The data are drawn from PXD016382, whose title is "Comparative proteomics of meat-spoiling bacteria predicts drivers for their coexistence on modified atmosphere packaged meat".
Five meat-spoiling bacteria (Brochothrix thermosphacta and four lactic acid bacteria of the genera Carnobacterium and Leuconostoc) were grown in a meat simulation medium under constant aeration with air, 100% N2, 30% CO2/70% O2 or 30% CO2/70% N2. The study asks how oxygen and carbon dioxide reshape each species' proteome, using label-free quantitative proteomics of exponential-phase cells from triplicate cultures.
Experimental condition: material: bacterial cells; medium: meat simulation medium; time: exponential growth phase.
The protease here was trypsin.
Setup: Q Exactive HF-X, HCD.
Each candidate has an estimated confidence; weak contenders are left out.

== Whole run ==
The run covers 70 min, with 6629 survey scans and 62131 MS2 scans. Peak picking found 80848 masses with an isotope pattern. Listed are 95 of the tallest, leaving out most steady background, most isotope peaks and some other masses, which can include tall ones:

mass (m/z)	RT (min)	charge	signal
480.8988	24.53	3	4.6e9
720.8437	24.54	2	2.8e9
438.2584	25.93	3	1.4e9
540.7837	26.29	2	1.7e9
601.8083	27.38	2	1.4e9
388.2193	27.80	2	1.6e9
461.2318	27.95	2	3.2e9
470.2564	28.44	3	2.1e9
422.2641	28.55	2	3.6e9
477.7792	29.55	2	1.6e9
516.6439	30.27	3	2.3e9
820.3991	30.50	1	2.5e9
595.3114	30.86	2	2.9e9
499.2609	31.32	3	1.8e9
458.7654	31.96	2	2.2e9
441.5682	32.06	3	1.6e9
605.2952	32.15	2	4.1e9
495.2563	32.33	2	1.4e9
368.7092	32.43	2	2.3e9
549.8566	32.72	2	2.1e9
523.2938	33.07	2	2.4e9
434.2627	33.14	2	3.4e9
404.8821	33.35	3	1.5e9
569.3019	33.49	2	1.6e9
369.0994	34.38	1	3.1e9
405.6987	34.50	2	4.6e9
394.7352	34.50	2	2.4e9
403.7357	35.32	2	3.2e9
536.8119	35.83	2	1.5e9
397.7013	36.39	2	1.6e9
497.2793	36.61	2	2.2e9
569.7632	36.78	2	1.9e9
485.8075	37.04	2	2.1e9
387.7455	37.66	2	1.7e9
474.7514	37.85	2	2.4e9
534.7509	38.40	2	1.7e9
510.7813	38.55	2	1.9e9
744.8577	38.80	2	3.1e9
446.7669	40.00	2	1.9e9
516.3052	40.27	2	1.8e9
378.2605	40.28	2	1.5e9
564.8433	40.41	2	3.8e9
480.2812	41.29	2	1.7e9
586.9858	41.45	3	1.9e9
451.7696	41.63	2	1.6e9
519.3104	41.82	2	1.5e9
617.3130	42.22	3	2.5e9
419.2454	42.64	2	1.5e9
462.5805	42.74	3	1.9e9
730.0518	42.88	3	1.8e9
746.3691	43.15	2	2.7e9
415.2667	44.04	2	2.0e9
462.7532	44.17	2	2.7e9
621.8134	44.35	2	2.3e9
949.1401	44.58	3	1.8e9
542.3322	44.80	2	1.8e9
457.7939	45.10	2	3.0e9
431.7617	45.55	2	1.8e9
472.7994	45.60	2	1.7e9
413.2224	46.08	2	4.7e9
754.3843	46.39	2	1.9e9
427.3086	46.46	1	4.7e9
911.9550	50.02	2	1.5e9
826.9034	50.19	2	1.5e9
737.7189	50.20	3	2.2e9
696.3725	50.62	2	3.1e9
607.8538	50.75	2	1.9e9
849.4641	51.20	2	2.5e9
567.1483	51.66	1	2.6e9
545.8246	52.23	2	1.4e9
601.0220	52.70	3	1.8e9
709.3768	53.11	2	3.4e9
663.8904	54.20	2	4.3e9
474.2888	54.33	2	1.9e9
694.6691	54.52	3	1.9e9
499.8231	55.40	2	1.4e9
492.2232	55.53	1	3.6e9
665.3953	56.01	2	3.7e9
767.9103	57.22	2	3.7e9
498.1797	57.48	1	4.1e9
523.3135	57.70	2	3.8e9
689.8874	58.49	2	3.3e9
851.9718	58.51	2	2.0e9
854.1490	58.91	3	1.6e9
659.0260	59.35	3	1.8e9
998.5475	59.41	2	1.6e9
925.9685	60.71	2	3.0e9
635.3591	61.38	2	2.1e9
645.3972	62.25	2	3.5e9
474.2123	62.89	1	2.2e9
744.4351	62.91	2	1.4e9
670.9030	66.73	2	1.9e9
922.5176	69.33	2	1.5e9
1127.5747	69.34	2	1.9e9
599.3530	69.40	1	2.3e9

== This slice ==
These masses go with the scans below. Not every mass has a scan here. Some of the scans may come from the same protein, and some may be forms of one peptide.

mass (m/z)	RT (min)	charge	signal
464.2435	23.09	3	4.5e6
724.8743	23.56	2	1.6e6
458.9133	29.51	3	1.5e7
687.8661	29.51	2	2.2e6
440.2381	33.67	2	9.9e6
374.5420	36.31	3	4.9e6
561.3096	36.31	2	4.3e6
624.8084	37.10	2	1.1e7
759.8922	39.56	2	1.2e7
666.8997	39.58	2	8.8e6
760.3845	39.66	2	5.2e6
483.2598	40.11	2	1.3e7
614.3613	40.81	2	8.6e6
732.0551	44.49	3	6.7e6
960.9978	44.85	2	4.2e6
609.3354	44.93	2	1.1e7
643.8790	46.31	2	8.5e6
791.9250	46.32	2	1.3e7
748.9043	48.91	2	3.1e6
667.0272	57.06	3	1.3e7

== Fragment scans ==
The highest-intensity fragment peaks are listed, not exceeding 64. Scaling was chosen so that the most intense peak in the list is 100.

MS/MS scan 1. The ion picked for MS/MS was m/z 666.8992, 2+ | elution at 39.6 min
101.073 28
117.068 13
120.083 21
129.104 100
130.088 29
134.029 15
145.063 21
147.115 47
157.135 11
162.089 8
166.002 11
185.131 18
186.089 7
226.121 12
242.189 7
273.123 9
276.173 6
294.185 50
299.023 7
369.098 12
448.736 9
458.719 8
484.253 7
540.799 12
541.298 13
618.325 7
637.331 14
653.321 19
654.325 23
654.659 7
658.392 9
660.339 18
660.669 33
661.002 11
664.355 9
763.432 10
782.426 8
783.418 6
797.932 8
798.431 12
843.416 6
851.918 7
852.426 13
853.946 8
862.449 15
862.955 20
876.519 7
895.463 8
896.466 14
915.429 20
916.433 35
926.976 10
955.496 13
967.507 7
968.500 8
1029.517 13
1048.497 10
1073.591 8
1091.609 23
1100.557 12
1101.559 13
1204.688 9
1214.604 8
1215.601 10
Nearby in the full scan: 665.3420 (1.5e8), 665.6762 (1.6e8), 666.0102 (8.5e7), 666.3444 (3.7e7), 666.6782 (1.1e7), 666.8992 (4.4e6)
ID: KLSQLVTSESLK [99%]
From: Penicillin-binding transpeptidase domain-containing protein (RAK27_00965, A0AAW9JLF4)
Matched peaks: 101.073 = immonium Q, 129.104 = y1-H2O, 130.088 = y1-NH3, 147.115 = y1, 242.189 = b2, 658.392 = prec-NH3++, 664.355 = y6, 763.432 = y7, 876.519 = y8, 1073.591 = b10, 1091.609 = y10, 1204.688 = y11

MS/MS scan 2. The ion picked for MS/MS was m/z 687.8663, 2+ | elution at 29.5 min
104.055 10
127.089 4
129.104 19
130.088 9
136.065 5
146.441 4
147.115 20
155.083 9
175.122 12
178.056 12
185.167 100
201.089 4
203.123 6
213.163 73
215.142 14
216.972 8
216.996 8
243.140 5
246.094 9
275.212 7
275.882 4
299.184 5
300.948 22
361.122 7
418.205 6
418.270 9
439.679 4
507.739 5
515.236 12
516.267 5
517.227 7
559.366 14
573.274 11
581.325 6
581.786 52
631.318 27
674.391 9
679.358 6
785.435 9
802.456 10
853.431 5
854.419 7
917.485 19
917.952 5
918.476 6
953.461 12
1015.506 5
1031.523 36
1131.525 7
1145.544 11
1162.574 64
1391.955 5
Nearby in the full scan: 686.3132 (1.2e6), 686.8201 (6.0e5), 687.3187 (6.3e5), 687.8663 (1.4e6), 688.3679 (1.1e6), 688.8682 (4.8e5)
ID: IVMNDQDGNLKK [99%]
From: Penicillin-binding transpeptidase domain-containing protein (RAK27_00965, A0AAW9JLF4)
Matched peaks: 104.055 = immonium M, 129.104 = y1-H2O, 130.088 = y1-NH3, 147.115 = y1, 185.167 = a2, 213.163 = b2, 246.094 = int MN, 275.212 = y2, 361.122 = int MND, 516.267 = y9++, 559.366 = y5, 573.274 = b5, 581.786 = y10++, 631.318 = y11++, 674.391 = y6, 679.358 = prec-NH3++, 785.435 = y7-NH3, 802.456 = y7, 917.485 = y8, 1031.523 = y9, 1145.544 = y10-NH3, 1162.574 = y10

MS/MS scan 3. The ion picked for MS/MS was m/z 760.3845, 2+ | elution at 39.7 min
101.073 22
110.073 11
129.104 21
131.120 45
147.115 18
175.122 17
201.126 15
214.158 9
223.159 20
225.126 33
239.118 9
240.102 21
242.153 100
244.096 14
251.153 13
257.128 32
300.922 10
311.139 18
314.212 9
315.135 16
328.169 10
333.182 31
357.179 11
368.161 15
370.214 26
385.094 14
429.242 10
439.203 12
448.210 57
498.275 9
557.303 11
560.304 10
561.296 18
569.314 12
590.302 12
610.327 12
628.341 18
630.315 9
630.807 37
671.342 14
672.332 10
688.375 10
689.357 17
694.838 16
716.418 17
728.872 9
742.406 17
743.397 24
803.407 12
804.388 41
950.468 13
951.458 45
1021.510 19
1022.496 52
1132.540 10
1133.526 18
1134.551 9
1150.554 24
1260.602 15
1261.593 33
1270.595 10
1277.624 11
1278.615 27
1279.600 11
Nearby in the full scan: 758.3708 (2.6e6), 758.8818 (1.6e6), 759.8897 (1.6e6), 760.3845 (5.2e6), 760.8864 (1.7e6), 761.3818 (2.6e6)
ID: LQQQAFDQLN[Deamidated]GEK [99%]
From: Penicillin-binding transpeptidase domain-containing protein (RAK27_00965, A0AAW9JLF4)
Matched peaks: 101.073 = immonium Q, 129.104 = y1-H2O, 147.115 = y1, 214.158 = a2, 225.126 = b2-NH3, 242.153 = b2, 244.096 = int DQ, 257.128 = int QQ, 328.169 = int QQA, 333.182 = y3, 357.179 = int DQL, 370.214 = b3, 448.210 = y4, 498.275 = b4, 561.296 = y5, 569.314 = b5, 630.807 = y11-H2O++, 671.342 = y6-H2O, 672.332 = y6-NH3, 689.357 = y6, 694.838 = y12-H2O++, 804.388 = y7, 951.458 = y8, 1022.496 = y9, 1132.540 = y10-H2O, 1133.526 = y10-NH3, 1150.554 = y10, 1260.602 = y11-H2O, 1261.593 = y11-NH3, 1278.615 = y11

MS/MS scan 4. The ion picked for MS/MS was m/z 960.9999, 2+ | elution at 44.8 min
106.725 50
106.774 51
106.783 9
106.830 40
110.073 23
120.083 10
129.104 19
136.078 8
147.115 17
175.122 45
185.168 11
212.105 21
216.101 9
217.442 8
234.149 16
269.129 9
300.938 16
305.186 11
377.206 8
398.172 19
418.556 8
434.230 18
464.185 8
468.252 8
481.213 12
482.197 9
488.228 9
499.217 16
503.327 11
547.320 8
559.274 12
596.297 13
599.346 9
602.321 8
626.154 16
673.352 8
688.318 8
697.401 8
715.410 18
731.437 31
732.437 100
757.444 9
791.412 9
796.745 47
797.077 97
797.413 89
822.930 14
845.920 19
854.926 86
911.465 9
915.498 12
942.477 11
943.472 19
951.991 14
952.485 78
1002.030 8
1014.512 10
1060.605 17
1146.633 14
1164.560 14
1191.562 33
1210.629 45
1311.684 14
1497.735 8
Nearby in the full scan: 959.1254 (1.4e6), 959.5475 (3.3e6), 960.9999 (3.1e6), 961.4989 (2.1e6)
ID: VLPNGETPVM[Oxidation]TGIQYASK [99%]
From: Penicillin-binding transpeptidase domain-containing protein (RAK27_00965, A0AAW9JLF4)
Matched peaks: 129.104 = y1-H2O, 136.078 = immonium Y, 147.115 = y1, 185.168 = a2, 234.149 = y2, 269.129 = int PNG, 305.186 = y3, 398.172 = int PNGE, 468.252 = y4, 791.412 = b8-NH3, 822.930 = y16-CH4SO++, 845.920 = y16-H2O++, 854.926 = y16++, 911.465 = y17++, 951.991 = prec-H2O++, 952.485 = prec-NH3++, 1014.512 = y9, 1146.633 = y11-CH4SO, 1210.629 = y11, 1311.684 = y12, 1497.735 = y14

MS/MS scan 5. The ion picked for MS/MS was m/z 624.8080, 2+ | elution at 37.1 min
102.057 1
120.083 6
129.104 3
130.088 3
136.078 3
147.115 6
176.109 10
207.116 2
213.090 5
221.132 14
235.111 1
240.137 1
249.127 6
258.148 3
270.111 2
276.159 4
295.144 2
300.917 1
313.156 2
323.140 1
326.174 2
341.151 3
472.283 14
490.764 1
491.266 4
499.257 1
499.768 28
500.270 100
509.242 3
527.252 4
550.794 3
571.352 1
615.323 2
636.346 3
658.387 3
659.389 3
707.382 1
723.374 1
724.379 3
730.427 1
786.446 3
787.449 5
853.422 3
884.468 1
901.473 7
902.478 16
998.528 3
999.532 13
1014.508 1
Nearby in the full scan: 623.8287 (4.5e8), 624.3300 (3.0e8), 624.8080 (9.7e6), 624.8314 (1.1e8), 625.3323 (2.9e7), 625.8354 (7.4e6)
ID: YASGYAPGSTFK [90%]
From: Penicillin-binding transpeptidase domain-containing protein (RAK27_00965, A0AAW9JLF4)
Matched peaks: 120.083 = immonium F, 129.104 = y1-H2O, 130.088 = y1-NH3, 136.078 = immonium Y, 147.115 = y1, 207.116 = a2, 235.111 = b2, 636.346 = y6, 707.382 = y7, 853.422 = y8-NH3, 1014.508 = y10
Likely co-fragmented peptide: FTPNGASVPVEK/2 at m/z 623.34, with 249.127 = b2, 276.159 = y2, 472.283 = y4, 571.352 = y5, 658.387 = y6, 786.446 = y8

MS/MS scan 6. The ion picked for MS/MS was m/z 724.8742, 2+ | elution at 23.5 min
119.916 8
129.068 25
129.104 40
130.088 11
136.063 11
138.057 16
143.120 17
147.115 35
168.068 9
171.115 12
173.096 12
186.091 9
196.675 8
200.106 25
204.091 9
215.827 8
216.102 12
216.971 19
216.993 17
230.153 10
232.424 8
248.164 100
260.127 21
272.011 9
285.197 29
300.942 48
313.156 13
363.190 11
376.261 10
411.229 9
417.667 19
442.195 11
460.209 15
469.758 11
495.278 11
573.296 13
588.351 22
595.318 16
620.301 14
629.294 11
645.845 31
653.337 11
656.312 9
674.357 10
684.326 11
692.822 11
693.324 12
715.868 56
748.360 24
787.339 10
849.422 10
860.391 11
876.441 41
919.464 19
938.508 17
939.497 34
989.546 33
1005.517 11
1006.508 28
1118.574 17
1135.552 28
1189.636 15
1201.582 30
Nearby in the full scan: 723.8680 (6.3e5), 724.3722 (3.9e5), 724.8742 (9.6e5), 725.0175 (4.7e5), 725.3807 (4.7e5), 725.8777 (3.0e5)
ID: TGTAELKQEQDTK [99%]
From: Penicillin-binding transpeptidase domain-containing protein (RAK27_00965, A0AAW9JLF4)
Matched peaks: 129.104 = y1-H2O, 130.088 = y1-NH3, 147.115 = y1, 230.153 = y2-H2O, 248.164 = y2, 260.127 = b3, 313.156 = b4-H2O, 363.190 = y3, 442.195 = b5-H2O, 460.209 = b5, 495.278 = y8++, 573.296 = b6, 595.318 = y10++, 620.301 = y5, 645.845 = y11++, 674.357 = y12++, 715.868 = prec-H2O++, 748.360 = y6, 876.441 = y7, 989.546 = y8, 1118.574 = y9, 1189.636 = y10, 1201.582 = b11

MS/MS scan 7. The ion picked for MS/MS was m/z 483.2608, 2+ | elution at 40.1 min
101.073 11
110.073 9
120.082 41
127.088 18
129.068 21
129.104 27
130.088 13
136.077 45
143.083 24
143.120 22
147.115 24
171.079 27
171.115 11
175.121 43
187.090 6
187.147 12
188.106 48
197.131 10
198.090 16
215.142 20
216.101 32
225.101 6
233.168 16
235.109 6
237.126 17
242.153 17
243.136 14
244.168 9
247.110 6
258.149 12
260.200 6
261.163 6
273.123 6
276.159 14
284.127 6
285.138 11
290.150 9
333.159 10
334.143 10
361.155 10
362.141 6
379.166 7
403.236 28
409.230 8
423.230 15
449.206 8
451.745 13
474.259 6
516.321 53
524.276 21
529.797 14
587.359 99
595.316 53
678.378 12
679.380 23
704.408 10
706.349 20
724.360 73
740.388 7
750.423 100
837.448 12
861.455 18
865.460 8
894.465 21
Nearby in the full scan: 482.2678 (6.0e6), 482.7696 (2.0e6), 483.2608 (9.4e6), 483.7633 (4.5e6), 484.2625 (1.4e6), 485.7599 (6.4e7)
ID: AGLEATFEK [90%]
From: Penicillin-binding transpeptidase domain-containing protein (RAK27_00965, A0AAW9JLF4)
Matched peaks: 101.073 = a2, 120.082 = immonium F, 129.068 = b2, 129.104 = y1-H2O, 130.088 = y1-NH3, 147.115 = y1, 242.153 = b3, 258.149 = y2-H2O, 276.159 = y2, 423.230 = y3, 449.206 = int EATF, 524.276 = y4, 595.316 = y5, 706.349 = y6-H2O, 724.360 = y6, 837.448 = y7, 894.465 = y8

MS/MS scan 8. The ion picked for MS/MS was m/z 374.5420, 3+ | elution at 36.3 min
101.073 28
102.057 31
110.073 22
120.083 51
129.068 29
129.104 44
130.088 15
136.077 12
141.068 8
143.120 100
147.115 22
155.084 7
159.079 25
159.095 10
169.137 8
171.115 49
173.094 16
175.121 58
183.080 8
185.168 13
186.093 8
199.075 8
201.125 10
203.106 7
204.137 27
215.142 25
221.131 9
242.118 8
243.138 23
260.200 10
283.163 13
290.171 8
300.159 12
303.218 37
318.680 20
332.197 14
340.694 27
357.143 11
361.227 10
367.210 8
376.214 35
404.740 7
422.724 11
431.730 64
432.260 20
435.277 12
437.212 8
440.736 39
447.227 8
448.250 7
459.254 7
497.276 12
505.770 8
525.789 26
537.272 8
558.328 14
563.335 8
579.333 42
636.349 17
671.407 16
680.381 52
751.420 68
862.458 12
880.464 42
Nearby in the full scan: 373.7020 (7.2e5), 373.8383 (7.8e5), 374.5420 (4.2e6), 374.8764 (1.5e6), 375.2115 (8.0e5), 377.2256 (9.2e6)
Compared with scan 7, this peptide measures about 156.10 Da heavier. Recurring here: that scan's b2. Moved by the same mass: scan 7's y1 to 303.218 (y2 here), y2 to 432.260 (y3 here), y3 to 579.333 (y4 here), y4 to 680.381 (y5 here), y5 to 751.420 (y6 here).
ID: AGLEATFEKR [99%]
From: Penicillin-binding transpeptidase domain-containing protein (RAK27_00965, A0AAW9JLF4)
Matched peaks: 101.073 = a2, 102.057 = immonium E, 120.083 = immonium F, 129.068 = b2, 143.120 = int GL-CO, 155.084 = int AT-H2O, 171.115 = int GL, 173.094 = int AT, 175.121 = y1, 215.142 = int LE-CO, 243.138 = int LE, 290.171 = y4++, 300.159 = int GLE, 303.218 = y2, 340.694 = y5++, 367.210 = y6-H2O++, 376.214 = y6++, 431.730 = y7-H2O++, 432.260 = y3, 440.736 = y7++, 497.276 = y8++, 525.789 = y9++, 579.333 = y4, 680.381 = y5, 751.420 = y6, 862.458 = y7-H2O, 880.464 = y7

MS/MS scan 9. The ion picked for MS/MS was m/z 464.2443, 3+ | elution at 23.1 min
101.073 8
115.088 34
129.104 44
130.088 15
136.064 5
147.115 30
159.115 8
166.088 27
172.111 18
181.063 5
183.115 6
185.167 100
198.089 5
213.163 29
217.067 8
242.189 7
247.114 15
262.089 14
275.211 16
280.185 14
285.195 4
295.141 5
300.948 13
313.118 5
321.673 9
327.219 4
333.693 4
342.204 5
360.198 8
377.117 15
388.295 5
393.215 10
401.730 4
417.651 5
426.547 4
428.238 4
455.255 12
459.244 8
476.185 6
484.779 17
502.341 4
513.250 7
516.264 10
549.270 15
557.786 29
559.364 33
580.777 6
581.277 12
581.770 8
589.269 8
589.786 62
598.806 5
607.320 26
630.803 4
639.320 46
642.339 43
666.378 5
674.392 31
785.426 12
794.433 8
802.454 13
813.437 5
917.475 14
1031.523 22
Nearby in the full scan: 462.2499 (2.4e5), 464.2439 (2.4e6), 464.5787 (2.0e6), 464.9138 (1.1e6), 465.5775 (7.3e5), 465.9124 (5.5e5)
Relative to scan 2, the neutral mass is about 15.99 Da heavier. The peaks in common include scan 2's y1, y2, y5, y6, y7, y8, y9 and y9++. Shifted by that mass, divided by the ion's charge: that scan's b5 to 589.269, y10++ to 589.786, y11++ to 639.320.
ID: IVM[Oxidation]NDQDGNLKK [99%]
From: Penicillin-binding transpeptidase domain-containing protein (RAK27_00965, A0AAW9JLF4)
Matched peaks: 101.073 = immonium Q, 129.104 = y1-H2O, 130.088 = y1-NH3, 147.115 = y1, 185.167 = a2, 213.163 = b2, 242.189 = int LK, 247.114 = int VM[Oxidation], 262.089 = int M[Oxidation]N, 275.211 = y2, 280.185 = y5++, 360.198 = b3, 377.117 = int M[Oxidation]ND, 388.295 = y3, 393.215 = y7-NH3++, 401.730 = y7++, 426.547 = y11+++, 459.244 = y8++, 476.185 = int VM[Oxidation]ND, 502.341 = y4, 516.264 = y9++, 557.786 = y10-CH4SO++, 559.364 = y5, 580.777 = y10-H2O++, 581.277 = y10-NH3++, 589.269 = b5, 589.786 = y10++, 607.320 = y11-CH4SO++, 630.803 = y11-NH3++, 639.320 = y11++, 674.392 = y6, 785.426 = y7-NH3, 802.454 = y7, 917.475 = y8, 1031.523 = y9

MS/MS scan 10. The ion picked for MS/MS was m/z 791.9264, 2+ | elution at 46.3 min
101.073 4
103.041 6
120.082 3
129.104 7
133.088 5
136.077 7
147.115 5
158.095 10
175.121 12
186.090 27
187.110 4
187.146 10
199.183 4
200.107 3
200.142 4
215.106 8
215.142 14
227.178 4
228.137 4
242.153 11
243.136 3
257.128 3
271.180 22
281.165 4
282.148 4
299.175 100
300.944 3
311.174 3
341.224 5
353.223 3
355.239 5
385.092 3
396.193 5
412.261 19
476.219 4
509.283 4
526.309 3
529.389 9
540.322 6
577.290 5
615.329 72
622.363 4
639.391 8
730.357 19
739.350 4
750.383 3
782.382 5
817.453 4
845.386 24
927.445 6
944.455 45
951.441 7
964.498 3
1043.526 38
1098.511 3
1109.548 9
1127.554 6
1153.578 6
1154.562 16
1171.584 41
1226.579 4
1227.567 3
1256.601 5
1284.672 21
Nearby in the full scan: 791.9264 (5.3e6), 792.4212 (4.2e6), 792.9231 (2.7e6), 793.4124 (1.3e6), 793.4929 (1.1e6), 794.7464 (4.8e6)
ID: NALIQVVDDPNGTAR [99%]
From: Penicillin-binding transpeptidase domain-containing protein (RAK27_00965, A0AAW9JLF4)
Matched peaks: 101.073 = immonium Q, 158.095 = a2, 175.121 = y1, 186.090 = b2, 187.110 = int VD-CO, 199.183 = int LI-CO, 200.142 = int QV-CO, 215.106 = int VD, 227.178 = int LI, 228.137 = int QV, 242.153 = int IQ, 271.180 = a3, 281.165 = b3-H2O, 282.148 = b3-NH3, 299.175 = b3, 341.224 = int IQV, 355.239 = int LIQ, 412.261 = b4, 540.322 = b5, 577.290 = y11-H2O++, 615.329 = y6, 622.363 = b6-NH3, 639.391 = b6, 730.357 = y7, 845.386 = y8, 944.455 = y9, 1043.526 = y10, 1153.578 = y11-H2O, 1154.562 = y11-NH3, 1171.584 = y11, 1284.672 = y12

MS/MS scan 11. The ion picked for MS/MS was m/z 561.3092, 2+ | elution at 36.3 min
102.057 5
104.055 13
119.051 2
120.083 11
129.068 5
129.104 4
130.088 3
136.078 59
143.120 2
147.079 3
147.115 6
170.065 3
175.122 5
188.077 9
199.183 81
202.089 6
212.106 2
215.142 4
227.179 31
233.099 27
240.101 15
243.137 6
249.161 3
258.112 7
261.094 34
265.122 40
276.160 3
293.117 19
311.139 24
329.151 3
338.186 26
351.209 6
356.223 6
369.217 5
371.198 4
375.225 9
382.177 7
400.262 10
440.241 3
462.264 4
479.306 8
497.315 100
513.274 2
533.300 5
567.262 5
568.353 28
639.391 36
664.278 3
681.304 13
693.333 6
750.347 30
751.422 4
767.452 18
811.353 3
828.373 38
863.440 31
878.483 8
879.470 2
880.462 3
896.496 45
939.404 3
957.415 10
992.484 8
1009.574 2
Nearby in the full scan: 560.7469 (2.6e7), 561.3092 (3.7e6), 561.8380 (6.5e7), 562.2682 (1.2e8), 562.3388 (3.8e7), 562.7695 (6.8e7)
Same neutral mass as scan 8, at another charge and at about the same time. Recurring here: scan 8's b2, y1, y6 and y7.
ID: AGLEATFEKR [90%]
From: Penicillin-binding transpeptidase domain-containing protein (RAK27_00965, A0AAW9JLF4)
Matched peaks: 102.057 = immonium E, 120.083 = immonium F, 129.068 = b2, 175.122 = y1, 371.198 = b4, 751.422 = y6, 863.440 = y7-NH3, 880.462 = y7
Likely co-fragmented peptide: LIEQAAPPGVK/2 at m/z 561.84, with 147.115 = y1, 227.179 = b2, 356.223 = b3, 400.262 = y4, 497.315 = y5, 568.353 = y6, 639.391 = y7, 767.452 = y8, 896.496 = y9

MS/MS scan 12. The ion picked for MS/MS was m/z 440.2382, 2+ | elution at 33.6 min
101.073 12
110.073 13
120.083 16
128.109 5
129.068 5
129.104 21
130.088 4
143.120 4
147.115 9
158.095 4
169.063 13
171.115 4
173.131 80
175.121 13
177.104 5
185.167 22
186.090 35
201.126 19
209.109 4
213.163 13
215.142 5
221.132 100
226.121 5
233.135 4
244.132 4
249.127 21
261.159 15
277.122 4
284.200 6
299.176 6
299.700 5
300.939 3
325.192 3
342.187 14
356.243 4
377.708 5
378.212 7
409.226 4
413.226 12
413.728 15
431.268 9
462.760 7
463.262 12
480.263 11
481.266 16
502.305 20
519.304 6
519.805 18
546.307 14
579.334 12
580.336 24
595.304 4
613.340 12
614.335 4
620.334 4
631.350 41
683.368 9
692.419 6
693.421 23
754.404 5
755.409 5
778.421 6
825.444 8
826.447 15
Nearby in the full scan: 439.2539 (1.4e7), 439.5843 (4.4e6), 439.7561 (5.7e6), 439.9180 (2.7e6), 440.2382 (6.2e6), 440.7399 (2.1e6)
ID: TFEAGLNK [99%]
From: Penicillin-binding transpeptidase domain-containing protein (RAK27_00965, A0AAW9JLF4)
Matched peaks: 120.083 = immonium F, 129.104 = y1-H2O, 130.088 = y1-NH3, 147.115 = y1, 221.132 = a2, 244.132 = y2-NH3, 249.127 = b2, 261.159 = y2, 431.268 = y4, 502.305 = y5, 613.340 = y6-H2O, 631.350 = y6, 778.421 = y7

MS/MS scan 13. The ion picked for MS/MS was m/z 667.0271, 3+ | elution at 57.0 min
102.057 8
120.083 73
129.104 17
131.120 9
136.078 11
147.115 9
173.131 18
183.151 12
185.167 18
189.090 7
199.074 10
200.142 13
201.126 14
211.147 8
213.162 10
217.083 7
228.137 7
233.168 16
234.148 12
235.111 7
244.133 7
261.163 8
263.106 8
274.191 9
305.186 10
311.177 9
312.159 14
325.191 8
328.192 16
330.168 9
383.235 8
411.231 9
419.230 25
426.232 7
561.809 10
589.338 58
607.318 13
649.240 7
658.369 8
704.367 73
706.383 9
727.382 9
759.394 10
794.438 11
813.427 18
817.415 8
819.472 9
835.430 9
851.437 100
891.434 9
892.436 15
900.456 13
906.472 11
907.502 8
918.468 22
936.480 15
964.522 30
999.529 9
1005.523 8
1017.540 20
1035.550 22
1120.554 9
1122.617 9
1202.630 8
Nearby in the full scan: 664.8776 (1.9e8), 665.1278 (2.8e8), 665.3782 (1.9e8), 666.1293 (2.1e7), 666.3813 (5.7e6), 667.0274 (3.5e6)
ID: ESLVDKYTVIFDGINASK [99%]
From: Penicillin-binding transpeptidase domain-containing protein (RAK27_00965, A0AAW9JLF4)
Matched peaks: 102.057 = a1, 120.083 = immonium F, 129.104 = y1-H2O, 136.078 = immonium Y, 147.115 = y1, 173.131 = int SL-CO, 185.167 = int LV-CO, 189.090 = a2, 199.074 = b2-H2O, 200.142 = int IN-CO, 201.126 = int SL, 213.162 = int LV, 217.083 = b2, 228.137 = int IN, 233.168 = int IF-CO, 234.148 = y2, 235.111 = int FD-CO, 244.133 = int DK, 261.163 = int IF, 263.106 = int FD, 305.186 = y3, 312.159 = b3-H2O, 328.192 = int LVD, 330.168 = b3, 411.231 = b4-H2O, 419.230 = y4, 589.338 = y6, 704.367 = y7, 817.415 = b7-H2O, 835.430 = b7, 851.437 = y8, 918.468 = b8-H2O, 936.480 = b8, 964.522 = y9, 1017.540 = b9-H2O, 1035.550 = b9

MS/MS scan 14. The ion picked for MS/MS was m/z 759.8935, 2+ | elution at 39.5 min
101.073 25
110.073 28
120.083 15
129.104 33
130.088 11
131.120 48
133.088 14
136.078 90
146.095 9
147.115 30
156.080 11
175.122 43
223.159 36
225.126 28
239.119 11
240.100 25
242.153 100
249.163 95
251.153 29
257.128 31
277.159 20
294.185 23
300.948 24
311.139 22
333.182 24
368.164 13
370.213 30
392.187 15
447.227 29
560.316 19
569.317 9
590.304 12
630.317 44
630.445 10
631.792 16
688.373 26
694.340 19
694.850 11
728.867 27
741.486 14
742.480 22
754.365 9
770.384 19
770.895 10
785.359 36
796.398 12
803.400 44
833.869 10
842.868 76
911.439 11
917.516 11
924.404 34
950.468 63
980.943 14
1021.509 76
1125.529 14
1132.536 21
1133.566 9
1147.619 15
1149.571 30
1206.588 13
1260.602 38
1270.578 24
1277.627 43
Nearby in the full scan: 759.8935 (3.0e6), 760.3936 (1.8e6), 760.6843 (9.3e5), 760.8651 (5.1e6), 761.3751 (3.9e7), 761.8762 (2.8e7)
Compared with scan 3, this peptide measures about 0.98 Da lighter. The peaks in common include that scan's b2, b3, b5, y1 and y3. Moved by the same mass: scan 3's y4 to 447.227, y5 to 560.316, y6 to 688.373, y7 to 803.400, y8 to 950.468.
ID: LQQQAFDQLNGEK [99%]
From: Penicillin-binding transpeptidase domain-containing protein (RAK27_00965, A0AAW9JLF4)
Matched peaks: 101.073 = immonium Q, 120.083 = immonium F, 129.104 = y1-H2O, 130.088 = y1-NH3, 147.115 = y1, 225.126 = b2-NH3, 242.153 = b2, 333.182 = y3, 370.213 = b3, 447.227 = y4, 560.316 = y5, 569.317 = b5, 630.317 = y11-H2O++, 688.373 = y6, 694.340 = y12-H2O++, 803.400 = y7, 950.468 = y8, 1021.509 = y9, 1132.536 = y10-NH3, 1149.571 = y10, 1260.602 = y11-NH3, 1277.627 = y11

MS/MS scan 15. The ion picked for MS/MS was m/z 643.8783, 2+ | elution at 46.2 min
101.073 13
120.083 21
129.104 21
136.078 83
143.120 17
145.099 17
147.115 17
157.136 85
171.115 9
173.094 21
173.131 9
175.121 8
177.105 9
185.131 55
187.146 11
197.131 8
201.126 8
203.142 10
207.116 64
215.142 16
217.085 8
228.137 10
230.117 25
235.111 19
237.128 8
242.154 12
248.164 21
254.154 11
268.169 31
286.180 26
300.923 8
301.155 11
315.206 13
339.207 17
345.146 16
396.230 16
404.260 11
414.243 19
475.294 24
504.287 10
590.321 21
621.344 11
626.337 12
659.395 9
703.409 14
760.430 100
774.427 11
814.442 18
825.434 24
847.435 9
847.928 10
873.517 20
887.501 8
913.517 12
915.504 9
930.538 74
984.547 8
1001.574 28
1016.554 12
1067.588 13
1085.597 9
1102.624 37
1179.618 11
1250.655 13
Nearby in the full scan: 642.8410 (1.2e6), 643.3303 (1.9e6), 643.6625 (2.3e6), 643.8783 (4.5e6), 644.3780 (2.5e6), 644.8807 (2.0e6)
ID: AITAGIGLDAGVTK [99%]
From: Penicillin-binding transpeptidase domain-containing protein (RAK27_00965, A0AAW9JLF4)
Matched peaks: 129.104 = y1-H2O, 143.120 = int GI-CO, 145.099 = int TA-CO, 147.115 = y1, 157.136 = a2, 171.115 = int GI, 173.094 = int TA, 173.131 = int VT-CO, 185.131 = b2, 187.146 = int IT-CO, 197.131 = int IT-H2O, 201.126 = int VT, 215.142 = int IT, 228.137 = int GIG, 230.117 = int TAG, 242.154 = int AGI, 248.164 = y2, 268.169 = b3-H2O, 286.180 = b3, 339.207 = b4-H2O, 396.230 = b5-H2O, 404.260 = y4, 414.243 = b5, 475.294 = y5, 590.321 = y6, 703.409 = y7, 760.430 = y8, 873.517 = y9, 913.517 = y10-NH3, 930.538 = y10, 984.547 = y11-NH3, 1001.574 = y11, 1085.597 = y12-NH3, 1102.624 = y12

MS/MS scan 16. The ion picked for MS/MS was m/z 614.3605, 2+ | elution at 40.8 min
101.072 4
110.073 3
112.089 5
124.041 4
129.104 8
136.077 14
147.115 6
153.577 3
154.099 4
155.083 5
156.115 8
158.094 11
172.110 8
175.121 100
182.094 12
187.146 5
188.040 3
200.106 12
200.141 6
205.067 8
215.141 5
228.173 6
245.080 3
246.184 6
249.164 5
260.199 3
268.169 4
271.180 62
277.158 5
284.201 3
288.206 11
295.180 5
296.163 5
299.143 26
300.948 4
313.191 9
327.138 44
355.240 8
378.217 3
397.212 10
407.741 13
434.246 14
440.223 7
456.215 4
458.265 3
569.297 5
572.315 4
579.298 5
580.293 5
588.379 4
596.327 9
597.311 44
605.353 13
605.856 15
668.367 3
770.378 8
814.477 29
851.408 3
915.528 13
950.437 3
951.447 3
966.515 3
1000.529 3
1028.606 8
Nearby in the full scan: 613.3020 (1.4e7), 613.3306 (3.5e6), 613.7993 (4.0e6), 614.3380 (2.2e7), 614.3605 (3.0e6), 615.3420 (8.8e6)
ID: QAITPESAAIVK [99%]
From: Penicillin-binding transpeptidase domain-containing protein (RAK27_00965, A0AAW9JLF4)
Matched peaks: 101.072 = a1, 129.104 = y1-H2O, 147.115 = y1, 172.110 = a2, 182.094 = b2-H2O, 200.106 = b2, 228.173 = y2-H2O, 246.184 = y2, 284.201 = int AIV, 295.180 = b3-H2O, 296.163 = b3-NH3, 313.191 = b3, 355.240 = int AAIV, 397.212 = b4-NH3, 407.741 = y8++, 456.215 = int PESAA, 458.265 = y9++, 569.297 = int PESAAI, 588.379 = y6, 605.353 = prec-H2O++, 605.856 = prec-H2O++ M+1, 814.477 = y8, 915.528 = y9, 1028.606 = y10

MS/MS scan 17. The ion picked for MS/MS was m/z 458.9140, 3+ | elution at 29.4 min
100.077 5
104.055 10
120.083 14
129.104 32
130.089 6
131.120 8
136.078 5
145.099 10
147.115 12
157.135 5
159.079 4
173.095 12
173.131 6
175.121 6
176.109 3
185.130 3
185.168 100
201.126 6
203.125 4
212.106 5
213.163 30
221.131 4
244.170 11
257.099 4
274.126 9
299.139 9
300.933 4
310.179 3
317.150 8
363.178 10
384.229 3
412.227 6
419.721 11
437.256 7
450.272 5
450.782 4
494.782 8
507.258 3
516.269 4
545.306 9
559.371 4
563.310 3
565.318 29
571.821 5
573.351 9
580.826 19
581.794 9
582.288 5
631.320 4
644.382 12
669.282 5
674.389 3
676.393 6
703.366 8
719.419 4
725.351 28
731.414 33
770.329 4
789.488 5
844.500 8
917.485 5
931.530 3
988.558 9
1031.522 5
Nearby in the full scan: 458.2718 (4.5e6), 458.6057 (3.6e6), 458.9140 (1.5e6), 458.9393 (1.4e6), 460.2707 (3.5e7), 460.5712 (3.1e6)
The same neutral mass as scan 2, at another charge and at about the same time. The peaks in common include that scan's y1, y5, y6, y8, y9, y9++, y10++ and y11++.
ID: IVMNDQDGNLKK [99%]
From: Penicillin-binding transpeptidase domain-containing protein (RAK27_00965, A0AAW9JLF4)
Matched peaks: 104.055 = immonium M, 129.104 = y1-H2O, 130.089 = y1-NH3, 147.115 = y1, 185.168 = a2, 213.163 = b2, 507.258 = y9-H2O++, 516.269 = y9++, 559.371 = y5, 581.794 = y10++, 631.320 = y11++, 674.389 = y6, 917.485 = y8, 1031.522 = y9

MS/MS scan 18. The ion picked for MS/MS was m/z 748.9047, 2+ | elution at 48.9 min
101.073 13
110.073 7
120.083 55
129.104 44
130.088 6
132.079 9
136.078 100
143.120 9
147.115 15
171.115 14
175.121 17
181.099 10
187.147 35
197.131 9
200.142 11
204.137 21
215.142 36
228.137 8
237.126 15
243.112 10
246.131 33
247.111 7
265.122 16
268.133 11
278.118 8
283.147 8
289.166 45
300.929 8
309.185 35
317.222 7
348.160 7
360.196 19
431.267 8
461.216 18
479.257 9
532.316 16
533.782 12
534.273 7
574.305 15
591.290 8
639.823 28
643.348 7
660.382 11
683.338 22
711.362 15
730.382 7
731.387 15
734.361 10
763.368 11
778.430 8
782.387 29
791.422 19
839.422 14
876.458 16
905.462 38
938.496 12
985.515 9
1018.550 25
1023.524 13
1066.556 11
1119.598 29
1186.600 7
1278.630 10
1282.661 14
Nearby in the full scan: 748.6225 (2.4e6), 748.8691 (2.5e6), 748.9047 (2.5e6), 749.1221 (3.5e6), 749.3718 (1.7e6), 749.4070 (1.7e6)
ID: LTYTLNMQTNLGK [99%]
From: Penicillin-binding transpeptidase domain-containing protein (RAK27_00965, A0AAW9JLF4)
Matched peaks: 101.073 = immonium Q, 129.104 = y1-H2O, 130.088 = y1-NH3, 136.078 = immonium Y, 147.115 = y1, 187.147 = a2, 197.131 = b2-H2O, 204.137 = y2, 215.142 = b2, 317.222 = y3, 360.196 = b3-H2O, 431.267 = y4, 479.257 = b4, 532.316 = y5, 643.348 = y6-NH3, 660.382 = y6, 791.422 = y7, 905.462 = y8, 1018.550 = y9, 1119.598 = y10, 1282.661 = y11
Likely co-fragmented peptide: VKSDADFIFYNQPTSPDGAVQHLGDNR/4 at m/z 748.62, with 175.121 = y1, 289.166 = y2, 461.216 = y4, 574.305 = y5, 711.362 = y6, 763.368 = b7, 839.422 = y7, 876.458 = b8, 938.496 = y8, 1023.524 = b9, 1066.556 = y10, 1186.600 = b10, 1278.630 = y12

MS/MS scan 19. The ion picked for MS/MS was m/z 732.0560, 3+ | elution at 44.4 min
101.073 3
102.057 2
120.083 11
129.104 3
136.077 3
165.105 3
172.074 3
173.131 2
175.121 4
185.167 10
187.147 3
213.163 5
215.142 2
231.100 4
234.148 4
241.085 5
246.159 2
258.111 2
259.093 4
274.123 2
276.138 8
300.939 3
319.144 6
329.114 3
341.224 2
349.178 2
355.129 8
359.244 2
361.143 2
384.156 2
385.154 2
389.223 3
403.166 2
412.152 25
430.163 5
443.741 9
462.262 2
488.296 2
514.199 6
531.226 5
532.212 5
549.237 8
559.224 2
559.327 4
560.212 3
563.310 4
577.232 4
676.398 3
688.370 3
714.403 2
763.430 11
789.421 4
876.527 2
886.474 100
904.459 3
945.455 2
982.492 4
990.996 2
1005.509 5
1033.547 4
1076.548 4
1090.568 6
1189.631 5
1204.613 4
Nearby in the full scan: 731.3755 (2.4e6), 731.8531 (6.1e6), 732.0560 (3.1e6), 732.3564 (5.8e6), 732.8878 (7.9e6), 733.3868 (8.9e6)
ID: VLQESEKTDGETISLTIDSK via the M+1 peak [90%]
From: Penicillin-binding transpeptidase domain-containing protein (RAK27_00965, A0AAW9JLF4)
Matched peaks: 101.073 = immonium Q, 102.057 = immonium E, 129.104 = y1-H2O, 185.167 = a2, 213.163 = b2, 234.148 = y2, 341.224 = b3, 349.178 = y3, 462.262 = y4, 563.310 = y5, 676.398 = y6, 763.430 = y7, 982.492 = y18-NH3++, 990.996 = y18++

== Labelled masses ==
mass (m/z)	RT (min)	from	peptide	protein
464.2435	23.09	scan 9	IVM[Oxidation]NDQDGNLKK	Penicillin-binding transpeptidase domain-containing protein (A0AAW9JLF4)
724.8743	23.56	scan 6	TGTAELKQEQDTK	Penicillin-binding transpeptidase domain-containing protein (A0AAW9JLF4)
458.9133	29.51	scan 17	IVMNDQDGNLKK	Penicillin-binding transpeptidase domain-containing protein (A0AAW9JLF4)
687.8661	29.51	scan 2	IVMNDQDGNLKK	Penicillin-binding transpeptidase domain-containing protein (A0AAW9JLF4)
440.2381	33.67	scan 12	TFEAGLNK	Penicillin-binding transpeptidase domain-containing protein (A0AAW9JLF4)
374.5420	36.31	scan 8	AGLEATFEKR	Penicillin-binding transpeptidase domain-containing protein (A0AAW9JLF4)
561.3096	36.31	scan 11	AGLEATFEKR	Penicillin-binding transpeptidase domain-containing protein (A0AAW9JLF4)
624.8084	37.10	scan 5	YASGYAPGSTFK	Penicillin-binding transpeptidase domain-containing protein (A0AAW9JLF4)
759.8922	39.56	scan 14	LQQQAFDQLNGEK	Penicillin-binding transpeptidase domain-containing protein (A0AAW9JLF4)
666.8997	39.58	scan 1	KLSQLVTSESLK	Penicillin-binding transpeptidase domain-containing protein (A0AAW9JLF4)
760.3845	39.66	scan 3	LQQQAFDQLN[Deamidated]GEK	Penicillin-binding transpeptidase domain-containing protein (A0AAW9JLF4)
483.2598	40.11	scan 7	AGLEATFEK	Penicillin-binding transpeptidase domain-containing protein (A0AAW9JLF4)
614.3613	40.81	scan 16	QAITPESAAIVK	Penicillin-binding transpeptidase domain-containing protein (A0AAW9JLF4)
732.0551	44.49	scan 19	VLQESEKTDGETISLTIDSK via the M+1 peak	Penicillin-binding transpeptidase domain-containing protein (A0AAW9JLF4)
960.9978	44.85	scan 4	VLPNGETPVM[Oxidation]TGIQYASK	Penicillin-binding transpeptidase domain-containing protein (A0AAW9JLF4)
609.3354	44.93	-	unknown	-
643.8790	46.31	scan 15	AITAGIGLDAGVTK	Penicillin-binding transpeptidase domain-containing protein (A0AAW9JLF4)
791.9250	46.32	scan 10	NALIQVVDDPNGTAR	Penicillin-binding transpeptidase domain-containing protein (A0AAW9JLF4)
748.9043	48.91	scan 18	LTYTLNMQTNLGK	Penicillin-binding transpeptidase domain-containing protein (A0AAW9JLF4)
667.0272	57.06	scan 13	ESLVDKYTVIFDGINASK	Penicillin-binding transpeptidase domain-containing protein (A0AAW9JLF4)

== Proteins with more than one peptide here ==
- Scans 1, 2, 3, 4, 5, 6, 7, 8, 9, 10, 11, 12, 13, 14, 15, 16, 17, 18 and 19: 15 peptides of Penicillin-binding transpeptidase domain-containing protein (RAK27_00965, A0AAW9JLF4). These scans cover residues 62-73, 80-97, 116-128, 243-260, 301-310, 319-363, 414-439, 496-503, 579-605 and 618-630 of its 676 residues.